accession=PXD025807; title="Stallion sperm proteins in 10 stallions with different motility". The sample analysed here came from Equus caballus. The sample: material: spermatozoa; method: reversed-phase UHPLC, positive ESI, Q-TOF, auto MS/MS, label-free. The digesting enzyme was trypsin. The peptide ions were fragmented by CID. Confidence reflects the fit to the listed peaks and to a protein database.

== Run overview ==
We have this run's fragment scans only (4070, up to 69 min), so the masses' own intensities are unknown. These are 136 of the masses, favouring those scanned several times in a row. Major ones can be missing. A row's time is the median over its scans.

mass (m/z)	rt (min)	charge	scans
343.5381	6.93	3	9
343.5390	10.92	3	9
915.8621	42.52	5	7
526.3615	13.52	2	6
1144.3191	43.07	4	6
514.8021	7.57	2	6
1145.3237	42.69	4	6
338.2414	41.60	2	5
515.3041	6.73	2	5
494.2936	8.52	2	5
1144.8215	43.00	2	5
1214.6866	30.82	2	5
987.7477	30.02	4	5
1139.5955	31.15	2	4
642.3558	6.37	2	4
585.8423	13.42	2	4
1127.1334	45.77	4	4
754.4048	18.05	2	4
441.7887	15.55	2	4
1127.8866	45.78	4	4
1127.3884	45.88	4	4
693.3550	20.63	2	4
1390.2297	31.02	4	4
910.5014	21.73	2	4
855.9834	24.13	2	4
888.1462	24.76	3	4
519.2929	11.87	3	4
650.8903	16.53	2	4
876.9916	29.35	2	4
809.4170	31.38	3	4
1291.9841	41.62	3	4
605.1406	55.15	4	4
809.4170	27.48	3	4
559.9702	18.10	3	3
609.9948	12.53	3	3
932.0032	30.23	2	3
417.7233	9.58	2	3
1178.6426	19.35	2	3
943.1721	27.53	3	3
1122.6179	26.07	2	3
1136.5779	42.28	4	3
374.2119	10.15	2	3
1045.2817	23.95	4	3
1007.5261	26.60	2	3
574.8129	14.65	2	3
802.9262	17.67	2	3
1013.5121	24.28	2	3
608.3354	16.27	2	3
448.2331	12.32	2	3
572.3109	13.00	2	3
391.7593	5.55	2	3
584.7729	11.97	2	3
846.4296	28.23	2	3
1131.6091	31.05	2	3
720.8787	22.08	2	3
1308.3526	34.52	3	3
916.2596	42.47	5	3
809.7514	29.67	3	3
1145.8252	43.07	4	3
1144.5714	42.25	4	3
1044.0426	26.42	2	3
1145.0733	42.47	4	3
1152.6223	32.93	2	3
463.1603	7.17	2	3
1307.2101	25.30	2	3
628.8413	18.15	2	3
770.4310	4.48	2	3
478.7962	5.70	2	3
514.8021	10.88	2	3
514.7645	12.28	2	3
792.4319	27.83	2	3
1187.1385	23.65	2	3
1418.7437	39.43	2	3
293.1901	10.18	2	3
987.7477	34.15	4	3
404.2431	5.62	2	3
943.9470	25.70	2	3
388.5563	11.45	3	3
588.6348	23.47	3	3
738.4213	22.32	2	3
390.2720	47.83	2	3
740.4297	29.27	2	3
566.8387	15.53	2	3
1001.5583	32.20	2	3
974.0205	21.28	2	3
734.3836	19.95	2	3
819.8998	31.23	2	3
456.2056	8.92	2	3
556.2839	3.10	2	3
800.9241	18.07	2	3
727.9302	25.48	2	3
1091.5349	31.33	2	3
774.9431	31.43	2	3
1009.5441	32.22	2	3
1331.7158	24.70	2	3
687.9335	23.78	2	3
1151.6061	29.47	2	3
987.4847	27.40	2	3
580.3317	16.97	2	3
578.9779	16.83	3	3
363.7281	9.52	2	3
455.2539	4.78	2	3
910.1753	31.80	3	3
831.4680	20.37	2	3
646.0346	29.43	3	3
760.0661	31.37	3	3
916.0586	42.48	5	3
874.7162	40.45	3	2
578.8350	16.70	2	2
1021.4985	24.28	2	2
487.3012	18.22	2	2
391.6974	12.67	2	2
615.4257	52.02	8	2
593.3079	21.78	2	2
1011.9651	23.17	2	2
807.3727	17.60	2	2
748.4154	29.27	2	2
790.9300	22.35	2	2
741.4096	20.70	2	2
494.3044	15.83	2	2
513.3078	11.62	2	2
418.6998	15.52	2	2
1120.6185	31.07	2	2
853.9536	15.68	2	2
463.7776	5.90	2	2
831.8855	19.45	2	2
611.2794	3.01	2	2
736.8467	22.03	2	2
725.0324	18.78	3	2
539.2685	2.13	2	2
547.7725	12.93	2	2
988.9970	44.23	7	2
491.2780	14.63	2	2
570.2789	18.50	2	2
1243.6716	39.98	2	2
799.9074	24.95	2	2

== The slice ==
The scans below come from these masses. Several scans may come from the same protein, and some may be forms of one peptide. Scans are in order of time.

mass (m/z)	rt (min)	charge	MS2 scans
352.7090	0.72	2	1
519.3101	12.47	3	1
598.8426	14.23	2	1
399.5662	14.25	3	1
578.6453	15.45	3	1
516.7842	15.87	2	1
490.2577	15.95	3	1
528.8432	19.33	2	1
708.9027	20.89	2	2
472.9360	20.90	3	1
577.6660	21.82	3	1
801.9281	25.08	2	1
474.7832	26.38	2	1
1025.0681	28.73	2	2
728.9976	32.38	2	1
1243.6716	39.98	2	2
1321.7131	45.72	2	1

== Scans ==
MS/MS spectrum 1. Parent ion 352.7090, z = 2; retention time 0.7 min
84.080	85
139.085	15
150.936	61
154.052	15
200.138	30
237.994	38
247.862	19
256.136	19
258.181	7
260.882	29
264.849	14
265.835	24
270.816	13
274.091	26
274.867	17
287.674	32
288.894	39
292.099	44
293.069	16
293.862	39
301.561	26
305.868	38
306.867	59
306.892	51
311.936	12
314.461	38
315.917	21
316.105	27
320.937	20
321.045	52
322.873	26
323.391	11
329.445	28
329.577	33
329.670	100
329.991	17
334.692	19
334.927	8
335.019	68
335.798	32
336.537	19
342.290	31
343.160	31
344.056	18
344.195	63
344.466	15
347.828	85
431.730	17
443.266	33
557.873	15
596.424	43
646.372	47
Proposed sequence: no confident match

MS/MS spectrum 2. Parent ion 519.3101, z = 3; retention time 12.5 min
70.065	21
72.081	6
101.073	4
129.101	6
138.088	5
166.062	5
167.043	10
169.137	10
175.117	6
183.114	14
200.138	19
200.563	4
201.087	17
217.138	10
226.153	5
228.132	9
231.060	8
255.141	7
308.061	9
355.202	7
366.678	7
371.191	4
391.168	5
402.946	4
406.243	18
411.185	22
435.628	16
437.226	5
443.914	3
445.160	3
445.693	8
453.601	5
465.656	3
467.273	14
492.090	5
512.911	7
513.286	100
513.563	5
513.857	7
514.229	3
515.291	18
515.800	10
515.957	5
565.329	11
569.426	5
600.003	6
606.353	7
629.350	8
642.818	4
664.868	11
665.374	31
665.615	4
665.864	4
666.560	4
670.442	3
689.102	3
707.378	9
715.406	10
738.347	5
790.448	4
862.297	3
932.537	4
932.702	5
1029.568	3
Proposed sequence: no peptide assigned

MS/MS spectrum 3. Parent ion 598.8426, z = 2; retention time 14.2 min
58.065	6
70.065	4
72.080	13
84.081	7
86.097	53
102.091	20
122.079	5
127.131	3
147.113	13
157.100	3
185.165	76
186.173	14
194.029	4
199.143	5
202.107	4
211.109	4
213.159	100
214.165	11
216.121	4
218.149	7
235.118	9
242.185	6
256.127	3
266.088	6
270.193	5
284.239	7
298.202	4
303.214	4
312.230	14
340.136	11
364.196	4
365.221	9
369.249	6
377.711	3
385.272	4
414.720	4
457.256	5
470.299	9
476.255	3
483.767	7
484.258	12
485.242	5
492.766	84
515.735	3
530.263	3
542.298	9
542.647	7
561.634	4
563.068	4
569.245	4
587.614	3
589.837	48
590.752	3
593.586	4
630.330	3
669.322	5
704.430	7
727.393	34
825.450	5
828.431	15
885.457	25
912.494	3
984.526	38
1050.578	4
Proposed sequence: IVVGTPHQFAK (secure, 99%)
From: LRRC37A/B like protein 1 C-terminal domain-containing protein (LOC100063851, A0A9L0T5T2)
Marked peaks:
P immonium: 70.065
V immonium: 72.080
K-NH3 immonium: 84.081
L/I immonium: 86.097
y1: 147.113
a2: 185.165
internal VV: 199.143
b2: 213.159
y2: 218.149
internal PH: 235.118
internal GTP: 256.127
b3: 312.230
y6++: 364.196
y3: 365.221
b4: 369.249
y7++: 414.720
b5: 470.299
y4-NH3: 476.255
y9-H2O++: 483.767
y9-NH3++: 484.258
y9++: 492.766
y10++: 542.298
parent-H2O++: 589.837
y5: 630.330
y6: 727.393
y7: 828.431
y8: 885.457
y9: 984.526
b10: 1050.578

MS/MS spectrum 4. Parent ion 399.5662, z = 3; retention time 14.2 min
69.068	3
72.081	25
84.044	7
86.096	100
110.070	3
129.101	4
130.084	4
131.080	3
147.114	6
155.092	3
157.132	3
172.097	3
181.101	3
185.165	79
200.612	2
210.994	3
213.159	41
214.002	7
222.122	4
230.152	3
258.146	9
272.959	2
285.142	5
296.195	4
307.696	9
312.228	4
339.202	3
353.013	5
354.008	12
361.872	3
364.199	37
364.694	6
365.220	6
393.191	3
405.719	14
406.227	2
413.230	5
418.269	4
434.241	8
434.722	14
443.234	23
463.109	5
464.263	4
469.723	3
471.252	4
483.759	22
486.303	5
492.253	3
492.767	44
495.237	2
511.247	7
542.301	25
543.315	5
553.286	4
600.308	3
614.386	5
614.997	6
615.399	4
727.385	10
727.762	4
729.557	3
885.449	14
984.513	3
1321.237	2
Same neutral mass as scan 3, at another charge and at about the same time. Recurring here: scan 3's y1, y3, y6, y6++, y8, y9, y9++ and y10++.
Proposed sequence: IVVGTPHQFAK (secure, 99%)
From: LRRC37A/B like protein 1 C-terminal domain-containing protein (LOC100063851, A0A9L0T5T2)
Marked peaks:
V immonium: 72.081
Q-NH3 immonium: 84.044
L/I immonium: 86.096
H immonium: 110.070
y1-H2O: 129.101
y1-NH3: 130.084
y1: 147.114
a2: 185.165
b2: 213.159
internal VGT: 258.146
b3: 312.228
y10+++: 361.872
y6++: 364.199
y3: 365.220
internal GTPH: 393.191
y7-H2O++: 405.719
y8-NH3++: 434.722
y8++: 443.234
y9-H2O++: 483.759
y9++: 492.767
y10++: 542.301
y6: 727.385
y8: 885.449
y9: 984.513

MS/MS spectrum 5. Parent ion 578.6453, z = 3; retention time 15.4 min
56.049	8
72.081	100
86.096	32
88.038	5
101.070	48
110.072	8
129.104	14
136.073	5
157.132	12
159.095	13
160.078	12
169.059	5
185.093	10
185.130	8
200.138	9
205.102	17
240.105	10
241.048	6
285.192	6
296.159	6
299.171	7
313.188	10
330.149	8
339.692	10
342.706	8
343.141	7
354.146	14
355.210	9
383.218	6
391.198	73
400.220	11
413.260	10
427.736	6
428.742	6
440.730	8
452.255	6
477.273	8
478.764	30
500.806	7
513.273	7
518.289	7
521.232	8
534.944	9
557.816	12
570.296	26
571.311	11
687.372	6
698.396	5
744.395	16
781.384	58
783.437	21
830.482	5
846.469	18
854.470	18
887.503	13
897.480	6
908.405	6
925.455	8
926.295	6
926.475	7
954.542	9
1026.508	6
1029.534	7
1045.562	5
Proposed sequence: LLRDDVAAVPDDVHAK (probable, 90%)
From: Heat shock protein beta-9 (HSPB9, A0A9L0TKD9)
Marked peaks:
V immonium: 72.081
L/I immonium: 86.096
H immonium: 110.072
y2-H2O: 200.138
y3: 355.210
b7-H2O++: 383.218
y7++: 391.198
b8++: 427.736
y8++: 440.730
b9++: 477.273
y7: 781.384
b7: 783.437
b8: 854.470

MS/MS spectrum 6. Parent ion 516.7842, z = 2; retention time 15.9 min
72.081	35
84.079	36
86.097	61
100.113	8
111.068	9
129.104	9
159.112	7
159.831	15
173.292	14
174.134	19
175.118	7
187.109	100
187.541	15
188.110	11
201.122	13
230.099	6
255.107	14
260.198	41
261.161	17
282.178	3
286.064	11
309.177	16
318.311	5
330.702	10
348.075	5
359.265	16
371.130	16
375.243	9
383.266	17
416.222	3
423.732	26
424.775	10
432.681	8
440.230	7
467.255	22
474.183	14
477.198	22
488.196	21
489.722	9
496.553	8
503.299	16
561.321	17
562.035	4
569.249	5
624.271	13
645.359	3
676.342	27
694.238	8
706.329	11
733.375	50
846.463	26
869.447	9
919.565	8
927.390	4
Proposed sequence: VSIGDSDVIK (secure, 99%)
From: Jacalin-type lectin domain-containing protein (A0A3Q2GVZ5)
Marked peaks:
V immonium: 72.081
L/I immonium: 86.097
y1-H2O: 129.104
a2: 159.112
b2: 187.109
internal SI: 201.122
y2: 260.198
b3-H2O: 282.178
y3: 359.265
y8++: 423.732
y9++: 467.255
y5: 561.321
y6: 676.342
y7: 733.375
y8: 846.463

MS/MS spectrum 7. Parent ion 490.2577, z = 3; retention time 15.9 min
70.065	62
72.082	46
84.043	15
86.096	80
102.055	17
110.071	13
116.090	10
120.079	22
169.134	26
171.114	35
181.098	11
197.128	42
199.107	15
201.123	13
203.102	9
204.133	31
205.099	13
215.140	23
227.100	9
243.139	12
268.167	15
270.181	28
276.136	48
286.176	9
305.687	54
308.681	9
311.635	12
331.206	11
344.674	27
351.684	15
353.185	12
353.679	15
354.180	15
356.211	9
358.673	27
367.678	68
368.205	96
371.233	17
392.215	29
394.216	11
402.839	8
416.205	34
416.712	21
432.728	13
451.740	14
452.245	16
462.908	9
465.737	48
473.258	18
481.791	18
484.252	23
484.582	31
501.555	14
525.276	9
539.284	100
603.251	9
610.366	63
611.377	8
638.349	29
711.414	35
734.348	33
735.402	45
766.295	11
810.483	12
Proposed sequence: TPGPLTAPGWGASRT (probable, 90%)
From: MPV17 mitochondrial inner membrane protein like 2 (MPV17L2, F6UWZ7)
Marked peaks:
P immonium: 70.065
L/I immonium: 86.096
y1-H2O: 102.055
a2: 171.114
b2-H2O: 181.098
b2: 199.107
internal GPL: 268.167
internal LTA: 286.176
b4: 353.185
y7-H2O++: 358.673
y7++: 367.678
y8++: 416.205
parent-H2O+++: 484.252
parent-NH3+++: 484.582
b7: 638.349
y7: 734.348
b8: 735.402

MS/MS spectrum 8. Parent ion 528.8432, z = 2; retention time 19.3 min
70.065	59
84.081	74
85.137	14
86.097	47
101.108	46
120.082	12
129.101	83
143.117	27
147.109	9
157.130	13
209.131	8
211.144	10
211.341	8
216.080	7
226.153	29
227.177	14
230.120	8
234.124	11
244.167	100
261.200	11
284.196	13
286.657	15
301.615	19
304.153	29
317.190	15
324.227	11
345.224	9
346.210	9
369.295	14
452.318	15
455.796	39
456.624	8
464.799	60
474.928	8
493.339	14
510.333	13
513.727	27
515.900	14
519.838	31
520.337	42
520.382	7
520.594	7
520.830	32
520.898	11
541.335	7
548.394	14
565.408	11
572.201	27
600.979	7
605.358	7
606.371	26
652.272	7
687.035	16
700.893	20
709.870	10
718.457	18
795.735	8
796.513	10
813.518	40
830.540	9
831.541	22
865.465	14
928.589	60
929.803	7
Proposed sequence: KPLIIFTPK (secure, 99%)
From: 2-oxoglutarate dehydrogenase complex component E1 (OGDH, F6WSE2)
Marked peaks:
P immonium: 70.065
K-NH3 immonium: 84.081
L/I immonium: 86.097
a1: 101.108
F immonium: 120.082
y1-H2O: 129.101
b2-NH3: 209.131
internal PL: 211.144
b2: 226.153
internal LI: 227.177
y2: 244.167
internal PLI: 324.227
b4: 452.318
b8++: 455.796
y8++: 464.799
parent-H2O++: 519.838
parent-NH3++: 520.337
b5: 565.408
y5: 605.358
y6: 718.457
b7: 813.518
y7: 831.541
y8: 928.589

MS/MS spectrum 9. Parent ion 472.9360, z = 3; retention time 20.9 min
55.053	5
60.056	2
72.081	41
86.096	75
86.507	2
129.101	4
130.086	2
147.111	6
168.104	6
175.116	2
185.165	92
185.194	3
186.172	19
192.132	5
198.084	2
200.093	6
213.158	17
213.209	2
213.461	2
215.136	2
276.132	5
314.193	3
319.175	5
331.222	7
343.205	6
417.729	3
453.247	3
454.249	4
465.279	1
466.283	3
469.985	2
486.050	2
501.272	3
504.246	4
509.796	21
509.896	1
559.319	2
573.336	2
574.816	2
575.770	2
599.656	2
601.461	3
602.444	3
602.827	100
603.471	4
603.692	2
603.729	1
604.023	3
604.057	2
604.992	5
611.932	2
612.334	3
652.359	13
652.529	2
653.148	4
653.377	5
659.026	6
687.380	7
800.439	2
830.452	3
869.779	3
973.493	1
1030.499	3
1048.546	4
Proposed sequence: LVGEIAFQLDRR (favoured, 75%); IVGEIAFQLDRR (outside chance, 25%)
From: Spermatogenesis and centriole associated 1 (SPATC1, A0A9L0TIY4)
Marked peaks, assuming the first:
V immonium: 72.081
L/I immonium: 86.096
y1: 175.116
a2: 185.165
b2: 213.158
internal FQ: 276.132
y2-NH3: 314.193
y2: 331.222
y6++: 417.729
y7++: 453.247
y8-NH3++: 501.272
y8++: 509.796
y4: 559.319
y10++: 602.827
y11++: 652.359
y5: 687.380

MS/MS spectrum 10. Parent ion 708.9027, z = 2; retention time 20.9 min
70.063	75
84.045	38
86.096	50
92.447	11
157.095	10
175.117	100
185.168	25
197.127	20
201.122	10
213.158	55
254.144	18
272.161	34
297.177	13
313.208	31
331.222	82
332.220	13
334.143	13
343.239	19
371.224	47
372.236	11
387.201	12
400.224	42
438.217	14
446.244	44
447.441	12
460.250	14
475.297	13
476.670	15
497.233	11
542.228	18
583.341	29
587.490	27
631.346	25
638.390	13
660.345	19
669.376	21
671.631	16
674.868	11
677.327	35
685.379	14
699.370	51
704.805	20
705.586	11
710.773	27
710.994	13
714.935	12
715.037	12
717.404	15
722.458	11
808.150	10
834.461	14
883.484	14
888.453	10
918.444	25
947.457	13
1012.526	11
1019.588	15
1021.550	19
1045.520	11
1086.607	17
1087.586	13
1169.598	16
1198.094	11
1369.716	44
Proposed sequence: LVGEIAFQLDRR (favoured, 65%); IVGEIAFQLDRR (outside chance, 25%)
From: Spermatogenesis and centriole associated 1 (SPATC1, A0A9L0TIY4)
Marked peaks, assuming the first:
E-H2O immonium: 84.045
L/I immonium: 86.096
y1: 175.117
a2: 185.168
b2: 213.158
y2-H2O: 313.208
y2: 331.222
y3: 446.244
internal IAFQ: 460.250
b6: 583.341
y5-H2O: 669.376
y6: 834.461
y7-NH3: 888.453

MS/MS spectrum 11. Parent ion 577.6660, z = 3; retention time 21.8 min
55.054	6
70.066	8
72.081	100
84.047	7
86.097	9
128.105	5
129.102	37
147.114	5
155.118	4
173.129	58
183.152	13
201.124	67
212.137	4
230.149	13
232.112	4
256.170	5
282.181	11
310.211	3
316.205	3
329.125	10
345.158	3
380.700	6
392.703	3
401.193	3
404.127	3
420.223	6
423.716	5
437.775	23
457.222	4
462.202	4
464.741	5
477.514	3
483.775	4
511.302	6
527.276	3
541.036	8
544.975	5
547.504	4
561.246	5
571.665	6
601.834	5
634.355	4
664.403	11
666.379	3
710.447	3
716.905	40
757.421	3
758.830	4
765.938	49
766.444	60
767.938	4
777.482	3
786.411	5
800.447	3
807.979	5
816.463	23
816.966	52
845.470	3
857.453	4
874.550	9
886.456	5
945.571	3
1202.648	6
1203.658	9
Proposed sequence: VTVTKPC(cam)APIVTFGIK (secure, 99%)
From: Ciliary microtubule associated protein 1A (CIMAP1A, F7E390)
Marked peaks:
P immonium: 70.066
V immonium: 72.081
L/I immonium: 86.097
y1-H2O: 129.102
y1: 147.114
a2: 173.129
b2: 201.124
internal TK-H2O: 212.137
internal TK: 230.149
b5-H2O++: 256.170
b3-H2O: 282.181
internal PIV: 310.211
internal PC(cam)A: 329.125
b8-H2O++: 420.223
y8++: 437.775
internal KPC(cam)A: 457.222
parent-H2O+++: 571.665
y11++: 601.834
b12++: 634.355
y6: 664.403
y14-NH3++: 757.421
y14++: 765.938
y14++ isotope: 766.444
y7: 777.482
b7: 786.411
y15++: 816.463
b8: 857.453
y8: 874.550
y9: 945.571
y11: 1202.648

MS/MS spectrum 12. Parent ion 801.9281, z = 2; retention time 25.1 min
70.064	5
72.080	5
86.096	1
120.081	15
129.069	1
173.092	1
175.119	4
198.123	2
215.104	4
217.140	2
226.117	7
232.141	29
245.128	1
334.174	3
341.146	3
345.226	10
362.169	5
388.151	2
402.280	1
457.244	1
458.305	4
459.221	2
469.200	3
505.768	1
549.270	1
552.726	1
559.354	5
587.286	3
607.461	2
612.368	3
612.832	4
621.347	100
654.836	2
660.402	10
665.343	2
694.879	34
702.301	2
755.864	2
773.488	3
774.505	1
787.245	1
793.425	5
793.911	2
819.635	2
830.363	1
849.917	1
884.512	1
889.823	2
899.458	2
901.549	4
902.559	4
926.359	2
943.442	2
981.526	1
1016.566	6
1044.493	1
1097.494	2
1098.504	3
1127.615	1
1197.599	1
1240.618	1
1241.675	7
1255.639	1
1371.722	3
Proposed sequence: VDFPQDQLTTLIGR (secure, 99%)
From: Malate dehydrogenase (MDH2, F6TYW4)
Marked peaks:
P immonium: 70.064
V immonium: 72.080
L/I immonium: 86.096
F immonium: 120.081
y1: 175.119
internal PQ-CO: 198.123
b2: 215.104
internal PQ: 226.117
y2: 232.141
internal FP: 245.128
a3: 334.174
internal PQD: 341.146
y3: 345.226
b3: 362.169
y4: 458.305
b4: 459.221
internal PQDQ: 469.200
y5: 559.354
b5: 587.286
y11-NH3++: 612.832
y11++: 621.347
y6: 660.402
y12++: 694.879
b6: 702.301
y7: 773.488
parent-NH3++: 793.425
b7: 830.363
y8-NH3: 884.512
y8: 901.549
y8 isotope: 902.559
b8: 943.442
y9: 1016.566
b9: 1044.493
y10-NH3: 1127.615
b11-H2O: 1240.618
y11: 1241.675
b12: 1371.722

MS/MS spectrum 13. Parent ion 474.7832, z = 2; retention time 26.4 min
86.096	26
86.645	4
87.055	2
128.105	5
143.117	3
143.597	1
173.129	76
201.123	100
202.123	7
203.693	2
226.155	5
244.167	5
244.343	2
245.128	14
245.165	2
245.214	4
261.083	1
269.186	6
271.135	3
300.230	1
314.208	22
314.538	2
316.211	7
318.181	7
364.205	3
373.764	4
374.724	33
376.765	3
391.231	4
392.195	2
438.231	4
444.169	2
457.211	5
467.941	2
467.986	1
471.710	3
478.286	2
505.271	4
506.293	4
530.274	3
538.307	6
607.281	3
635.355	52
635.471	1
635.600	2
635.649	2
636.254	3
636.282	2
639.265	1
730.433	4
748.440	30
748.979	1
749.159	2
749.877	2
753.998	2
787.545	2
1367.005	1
Proposed sequence: SILPFFPK (secure, 99%)
From: Angiotensin-converting enzyme (ACE, F6ZSR4)
Marked peaks:
L/I immonium: 86.096
a2: 173.129
b2: 201.123
y2-H2O: 226.155
y2: 244.167
internal PF: 245.128
b3: 314.208
y5++: 318.181
y6++: 374.724
y3: 391.231
internal PFF: 392.195
y4: 538.307
y5: 635.355
y6: 748.440

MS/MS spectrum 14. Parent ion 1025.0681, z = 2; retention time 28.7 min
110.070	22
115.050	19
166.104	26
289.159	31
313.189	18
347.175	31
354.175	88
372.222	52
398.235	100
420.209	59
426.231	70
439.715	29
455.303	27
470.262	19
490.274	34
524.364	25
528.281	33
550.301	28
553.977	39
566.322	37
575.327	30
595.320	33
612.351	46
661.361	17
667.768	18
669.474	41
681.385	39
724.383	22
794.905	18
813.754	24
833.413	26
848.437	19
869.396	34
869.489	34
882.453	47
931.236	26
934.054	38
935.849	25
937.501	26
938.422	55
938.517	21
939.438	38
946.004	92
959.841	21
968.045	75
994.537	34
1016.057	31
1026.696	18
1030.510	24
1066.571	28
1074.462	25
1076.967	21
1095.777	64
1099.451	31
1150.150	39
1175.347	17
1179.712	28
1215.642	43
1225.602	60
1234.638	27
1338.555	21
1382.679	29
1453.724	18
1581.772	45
Proposed sequence: NPLTTVEDSYLFKLPALK (uncertain, 60%)
From: LRRC37A/B like protein 1 C-terminal domain-containing protein (LOC100063851, A0A9L0T5T2), if the peptide is right
Marked peaks:
b4: 426.231
y6: 669.474
b9-H2O: 939.438
y17++: 968.045
parent-H2O++: 1016.057
y10: 1179.712

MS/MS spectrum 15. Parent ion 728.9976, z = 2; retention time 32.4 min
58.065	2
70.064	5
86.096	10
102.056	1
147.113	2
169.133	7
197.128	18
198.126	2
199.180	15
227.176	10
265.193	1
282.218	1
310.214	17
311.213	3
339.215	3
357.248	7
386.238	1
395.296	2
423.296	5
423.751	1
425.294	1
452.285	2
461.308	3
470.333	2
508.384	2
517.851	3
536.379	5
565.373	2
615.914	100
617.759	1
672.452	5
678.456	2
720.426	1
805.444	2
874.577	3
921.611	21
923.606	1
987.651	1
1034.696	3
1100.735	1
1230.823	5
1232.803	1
Proposed sequence: ILPVIPQLIIPIK (secure, 99%)
From: Parkin coregulated (PACRG, A0A3Q2HYS0)
Marked peaks:
P immonium: 70.064
L/I immonium: 86.096
y1: 147.113
internal PV-CO: 169.133
internal PV: 197.128
a2: 199.180
b2: 227.176
internal LPV: 310.214
y3: 357.248
b4: 423.296
internal IPQL: 452.285
y8++: 461.308
y4: 470.333
a5: 508.384
y9++: 517.851
b5: 536.379
internal PQLII: 565.373
y11++: 615.914
y12++: 672.452
b8: 874.577
y8: 921.611
b9: 987.651
y9: 1034.696
b10: 1100.735
y11: 1230.823

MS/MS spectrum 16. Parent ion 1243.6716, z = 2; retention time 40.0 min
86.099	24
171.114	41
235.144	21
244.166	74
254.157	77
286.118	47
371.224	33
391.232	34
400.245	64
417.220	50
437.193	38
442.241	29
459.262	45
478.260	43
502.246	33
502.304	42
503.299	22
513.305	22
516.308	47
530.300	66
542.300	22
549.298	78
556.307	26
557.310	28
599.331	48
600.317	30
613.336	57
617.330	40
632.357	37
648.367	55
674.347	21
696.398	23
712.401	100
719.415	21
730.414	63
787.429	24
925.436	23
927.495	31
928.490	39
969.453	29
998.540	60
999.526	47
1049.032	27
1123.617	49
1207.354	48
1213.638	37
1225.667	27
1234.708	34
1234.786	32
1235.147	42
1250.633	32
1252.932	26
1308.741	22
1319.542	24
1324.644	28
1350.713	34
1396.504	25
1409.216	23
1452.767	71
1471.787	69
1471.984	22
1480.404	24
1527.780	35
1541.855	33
Proposed sequence: ATMILTVGGTAYAIYQLAVASFPK (secure, 99%)
From: Cytochrome c oxidase subunit 7A2, mitochondrial (COX7A2, A0A9L0RJM5)
Marked peaks:
L/I immonium: 86.099
y2: 244.166
b3-H2O: 286.118
internal LTVG: 371.224
y3: 391.232
b4: 417.220
internal TMIL: 459.262
y4: 478.260
a5: 502.304
b5: 530.300
y5: 549.298
b6-H2O: 613.336
y6: 648.367
b7-H2O: 712.401
y7: 719.415
b7: 730.414
b8: 787.429
b10-H2O: 927.495
y18++: 928.490
b11-H2O: 998.540
y10: 1123.617
parent-NH3++: 1235.147
b13: 1250.633
y13-H2O: 1452.767
y14: 1541.855

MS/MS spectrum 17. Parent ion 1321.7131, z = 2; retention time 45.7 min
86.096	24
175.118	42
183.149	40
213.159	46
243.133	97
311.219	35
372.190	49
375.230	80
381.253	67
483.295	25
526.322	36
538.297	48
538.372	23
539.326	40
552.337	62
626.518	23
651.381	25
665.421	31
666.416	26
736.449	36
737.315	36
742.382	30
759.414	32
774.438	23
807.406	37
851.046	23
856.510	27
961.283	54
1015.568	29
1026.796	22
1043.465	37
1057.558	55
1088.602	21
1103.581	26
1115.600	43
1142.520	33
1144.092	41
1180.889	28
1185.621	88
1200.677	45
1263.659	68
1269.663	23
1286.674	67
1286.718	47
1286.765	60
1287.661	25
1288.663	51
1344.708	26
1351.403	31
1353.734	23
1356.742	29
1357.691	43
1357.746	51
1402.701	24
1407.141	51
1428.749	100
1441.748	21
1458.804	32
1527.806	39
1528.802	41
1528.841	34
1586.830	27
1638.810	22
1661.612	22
Proposed sequence: ELIPLVAFMTVAATGATSFALYSLR (secure, 98%)
From: Chromosome 1 C15orf48 homolog (A0A9R1SP88)
Marked peaks:
L/I immonium: 86.096
y1: 175.118
b2: 243.133
y3: 375.230
y4: 538.297
y5: 651.381
b6: 665.421
b7: 736.449
y9: 1057.558
b10: 1115.600
y22++: 1144.092
y11: 1185.621
y23++: 1200.677
y12-NH3: 1269.663
y12: 1286.674
b13: 1356.742
y13: 1357.691
y14: 1428.749
y15: 1527.806
y15 isotope: 1528.802

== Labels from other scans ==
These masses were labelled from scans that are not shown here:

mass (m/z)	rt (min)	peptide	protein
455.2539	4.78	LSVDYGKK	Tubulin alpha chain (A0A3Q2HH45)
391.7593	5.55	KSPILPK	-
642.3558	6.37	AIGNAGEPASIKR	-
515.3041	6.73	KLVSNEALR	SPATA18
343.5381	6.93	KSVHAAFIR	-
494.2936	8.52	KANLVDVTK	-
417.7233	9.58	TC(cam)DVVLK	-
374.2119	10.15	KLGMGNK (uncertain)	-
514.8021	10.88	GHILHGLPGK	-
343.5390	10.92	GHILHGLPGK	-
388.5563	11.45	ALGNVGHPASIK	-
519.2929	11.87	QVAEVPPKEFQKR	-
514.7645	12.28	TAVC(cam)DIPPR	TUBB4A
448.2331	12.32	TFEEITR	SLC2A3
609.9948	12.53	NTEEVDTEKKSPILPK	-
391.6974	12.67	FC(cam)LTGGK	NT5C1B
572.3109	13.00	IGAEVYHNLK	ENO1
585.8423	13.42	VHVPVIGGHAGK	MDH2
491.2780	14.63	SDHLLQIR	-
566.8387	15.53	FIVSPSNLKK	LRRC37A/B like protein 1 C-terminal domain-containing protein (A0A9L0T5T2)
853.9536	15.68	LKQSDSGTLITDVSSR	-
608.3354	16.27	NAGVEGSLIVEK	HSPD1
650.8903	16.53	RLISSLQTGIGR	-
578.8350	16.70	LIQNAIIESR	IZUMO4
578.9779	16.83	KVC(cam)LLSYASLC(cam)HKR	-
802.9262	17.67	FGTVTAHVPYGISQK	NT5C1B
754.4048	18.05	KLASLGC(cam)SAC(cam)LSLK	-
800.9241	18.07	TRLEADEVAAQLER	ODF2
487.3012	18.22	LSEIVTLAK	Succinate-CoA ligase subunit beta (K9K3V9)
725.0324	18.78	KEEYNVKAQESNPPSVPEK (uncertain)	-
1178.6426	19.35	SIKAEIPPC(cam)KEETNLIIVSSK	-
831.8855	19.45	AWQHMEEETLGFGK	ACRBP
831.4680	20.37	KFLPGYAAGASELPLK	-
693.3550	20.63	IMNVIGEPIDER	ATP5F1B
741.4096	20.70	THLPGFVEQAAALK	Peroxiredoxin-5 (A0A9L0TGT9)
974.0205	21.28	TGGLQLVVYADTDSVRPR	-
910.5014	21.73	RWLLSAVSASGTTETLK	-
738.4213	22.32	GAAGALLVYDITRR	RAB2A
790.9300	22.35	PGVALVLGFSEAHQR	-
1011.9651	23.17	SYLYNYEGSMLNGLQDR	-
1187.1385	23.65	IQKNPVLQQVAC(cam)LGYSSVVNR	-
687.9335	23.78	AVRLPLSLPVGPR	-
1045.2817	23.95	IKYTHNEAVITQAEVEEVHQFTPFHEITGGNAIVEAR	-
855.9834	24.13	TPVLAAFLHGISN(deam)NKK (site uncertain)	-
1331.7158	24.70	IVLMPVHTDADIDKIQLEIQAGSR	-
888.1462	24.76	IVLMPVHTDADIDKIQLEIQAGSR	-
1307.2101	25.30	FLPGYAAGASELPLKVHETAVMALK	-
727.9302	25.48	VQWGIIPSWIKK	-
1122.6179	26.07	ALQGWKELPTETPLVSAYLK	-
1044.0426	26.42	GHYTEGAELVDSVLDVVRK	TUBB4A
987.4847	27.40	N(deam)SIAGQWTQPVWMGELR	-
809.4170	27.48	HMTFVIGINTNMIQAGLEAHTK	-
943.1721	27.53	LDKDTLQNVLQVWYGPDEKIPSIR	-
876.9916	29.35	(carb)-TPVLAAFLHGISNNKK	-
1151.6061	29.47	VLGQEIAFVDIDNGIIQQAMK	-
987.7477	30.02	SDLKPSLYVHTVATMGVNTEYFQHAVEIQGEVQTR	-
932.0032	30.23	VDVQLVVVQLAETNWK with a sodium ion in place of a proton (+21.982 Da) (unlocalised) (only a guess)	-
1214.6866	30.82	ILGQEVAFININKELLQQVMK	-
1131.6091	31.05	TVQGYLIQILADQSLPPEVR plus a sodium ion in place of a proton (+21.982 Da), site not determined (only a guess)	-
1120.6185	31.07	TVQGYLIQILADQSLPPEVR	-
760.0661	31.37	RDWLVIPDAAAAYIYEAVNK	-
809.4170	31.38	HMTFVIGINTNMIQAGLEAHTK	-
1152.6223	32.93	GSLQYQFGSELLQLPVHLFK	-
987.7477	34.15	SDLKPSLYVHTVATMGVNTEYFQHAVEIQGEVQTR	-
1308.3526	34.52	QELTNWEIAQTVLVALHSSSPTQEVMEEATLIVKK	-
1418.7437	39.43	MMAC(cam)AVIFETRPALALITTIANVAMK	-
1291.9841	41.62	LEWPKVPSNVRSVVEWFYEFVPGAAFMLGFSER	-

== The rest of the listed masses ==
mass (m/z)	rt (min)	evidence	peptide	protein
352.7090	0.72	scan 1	unknown	-
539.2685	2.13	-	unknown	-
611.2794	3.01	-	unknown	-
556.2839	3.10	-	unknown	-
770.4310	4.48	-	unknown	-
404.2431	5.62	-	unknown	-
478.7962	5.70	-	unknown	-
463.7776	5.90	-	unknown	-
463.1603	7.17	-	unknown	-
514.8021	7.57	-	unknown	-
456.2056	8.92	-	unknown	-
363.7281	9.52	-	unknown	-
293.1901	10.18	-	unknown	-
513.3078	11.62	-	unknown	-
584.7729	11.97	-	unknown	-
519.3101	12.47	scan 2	unknown	-
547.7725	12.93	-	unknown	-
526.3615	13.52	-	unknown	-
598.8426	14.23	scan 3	IVVGTPHQFAK	LRRC37A/B like protein 1 C-terminal domain-containing protein (A0A9L0T5T2)
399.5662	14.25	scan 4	IVVGTPHQFAK	LRRC37A/B like protein 1 C-terminal domain-containing protein (A0A9L0T5T2)
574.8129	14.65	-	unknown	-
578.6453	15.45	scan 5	LLRDDVAAVPDDVHAK	HSPB9
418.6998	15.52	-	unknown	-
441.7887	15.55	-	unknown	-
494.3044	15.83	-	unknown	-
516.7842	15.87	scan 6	VSIGDSDVIK	Jacalin-type lectin domain-containing protein (A0A3Q2GVZ5)
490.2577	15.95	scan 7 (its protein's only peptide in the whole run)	TPGPLTAPGWGASRT	MPV17L2 (rests on one peptide)
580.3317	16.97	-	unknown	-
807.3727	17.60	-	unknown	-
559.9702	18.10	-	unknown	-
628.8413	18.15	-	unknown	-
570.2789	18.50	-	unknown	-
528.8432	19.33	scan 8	KPLIIFTPK	OGDH
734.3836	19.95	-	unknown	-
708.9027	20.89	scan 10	LVGEIAFQLDRR (I or L uncertain)	SPATC1
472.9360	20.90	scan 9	LVGEIAFQLDRR (I or L uncertain)	SPATC1
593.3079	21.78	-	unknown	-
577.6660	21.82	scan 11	VTVTKPC(cam)APIVTFGIK	CIMAP1A
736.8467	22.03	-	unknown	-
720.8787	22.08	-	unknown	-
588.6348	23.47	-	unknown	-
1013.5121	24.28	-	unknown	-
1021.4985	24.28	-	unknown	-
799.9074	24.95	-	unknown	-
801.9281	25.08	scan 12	VDFPQDQLTTLIGR	MDH2
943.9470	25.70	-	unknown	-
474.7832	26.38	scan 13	SILPFFPK	ACE
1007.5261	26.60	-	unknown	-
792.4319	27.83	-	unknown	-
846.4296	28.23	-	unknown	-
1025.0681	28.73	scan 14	NPLTTVEDSYLFKLPALK (uncertain)	LRRC37A/B like protein 1 C-terminal domain-containing protein (A0A9L0T5T2), if the peptide is right
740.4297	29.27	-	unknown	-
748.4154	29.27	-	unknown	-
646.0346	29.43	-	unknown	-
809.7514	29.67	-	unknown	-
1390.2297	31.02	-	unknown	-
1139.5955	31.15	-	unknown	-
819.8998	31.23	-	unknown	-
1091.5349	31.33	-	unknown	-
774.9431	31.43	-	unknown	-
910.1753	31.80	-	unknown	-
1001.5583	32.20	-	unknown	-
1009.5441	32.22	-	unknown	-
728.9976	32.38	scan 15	ILPVIPQLIIPIK	PACRG
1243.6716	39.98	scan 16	ATMILTVGGTAYAIYQLAVASFPK	COX7A2
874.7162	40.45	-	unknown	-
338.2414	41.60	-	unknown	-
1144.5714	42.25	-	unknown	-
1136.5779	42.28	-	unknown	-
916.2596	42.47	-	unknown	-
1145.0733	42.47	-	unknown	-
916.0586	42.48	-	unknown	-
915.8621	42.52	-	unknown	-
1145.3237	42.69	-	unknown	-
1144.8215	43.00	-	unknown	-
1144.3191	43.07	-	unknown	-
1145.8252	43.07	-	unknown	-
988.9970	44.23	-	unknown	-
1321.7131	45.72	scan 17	ELIPLVAFMTVAATGATSFALYSLR	Chromosome 1 C15orf48 homolog (A0A9R1SP88)
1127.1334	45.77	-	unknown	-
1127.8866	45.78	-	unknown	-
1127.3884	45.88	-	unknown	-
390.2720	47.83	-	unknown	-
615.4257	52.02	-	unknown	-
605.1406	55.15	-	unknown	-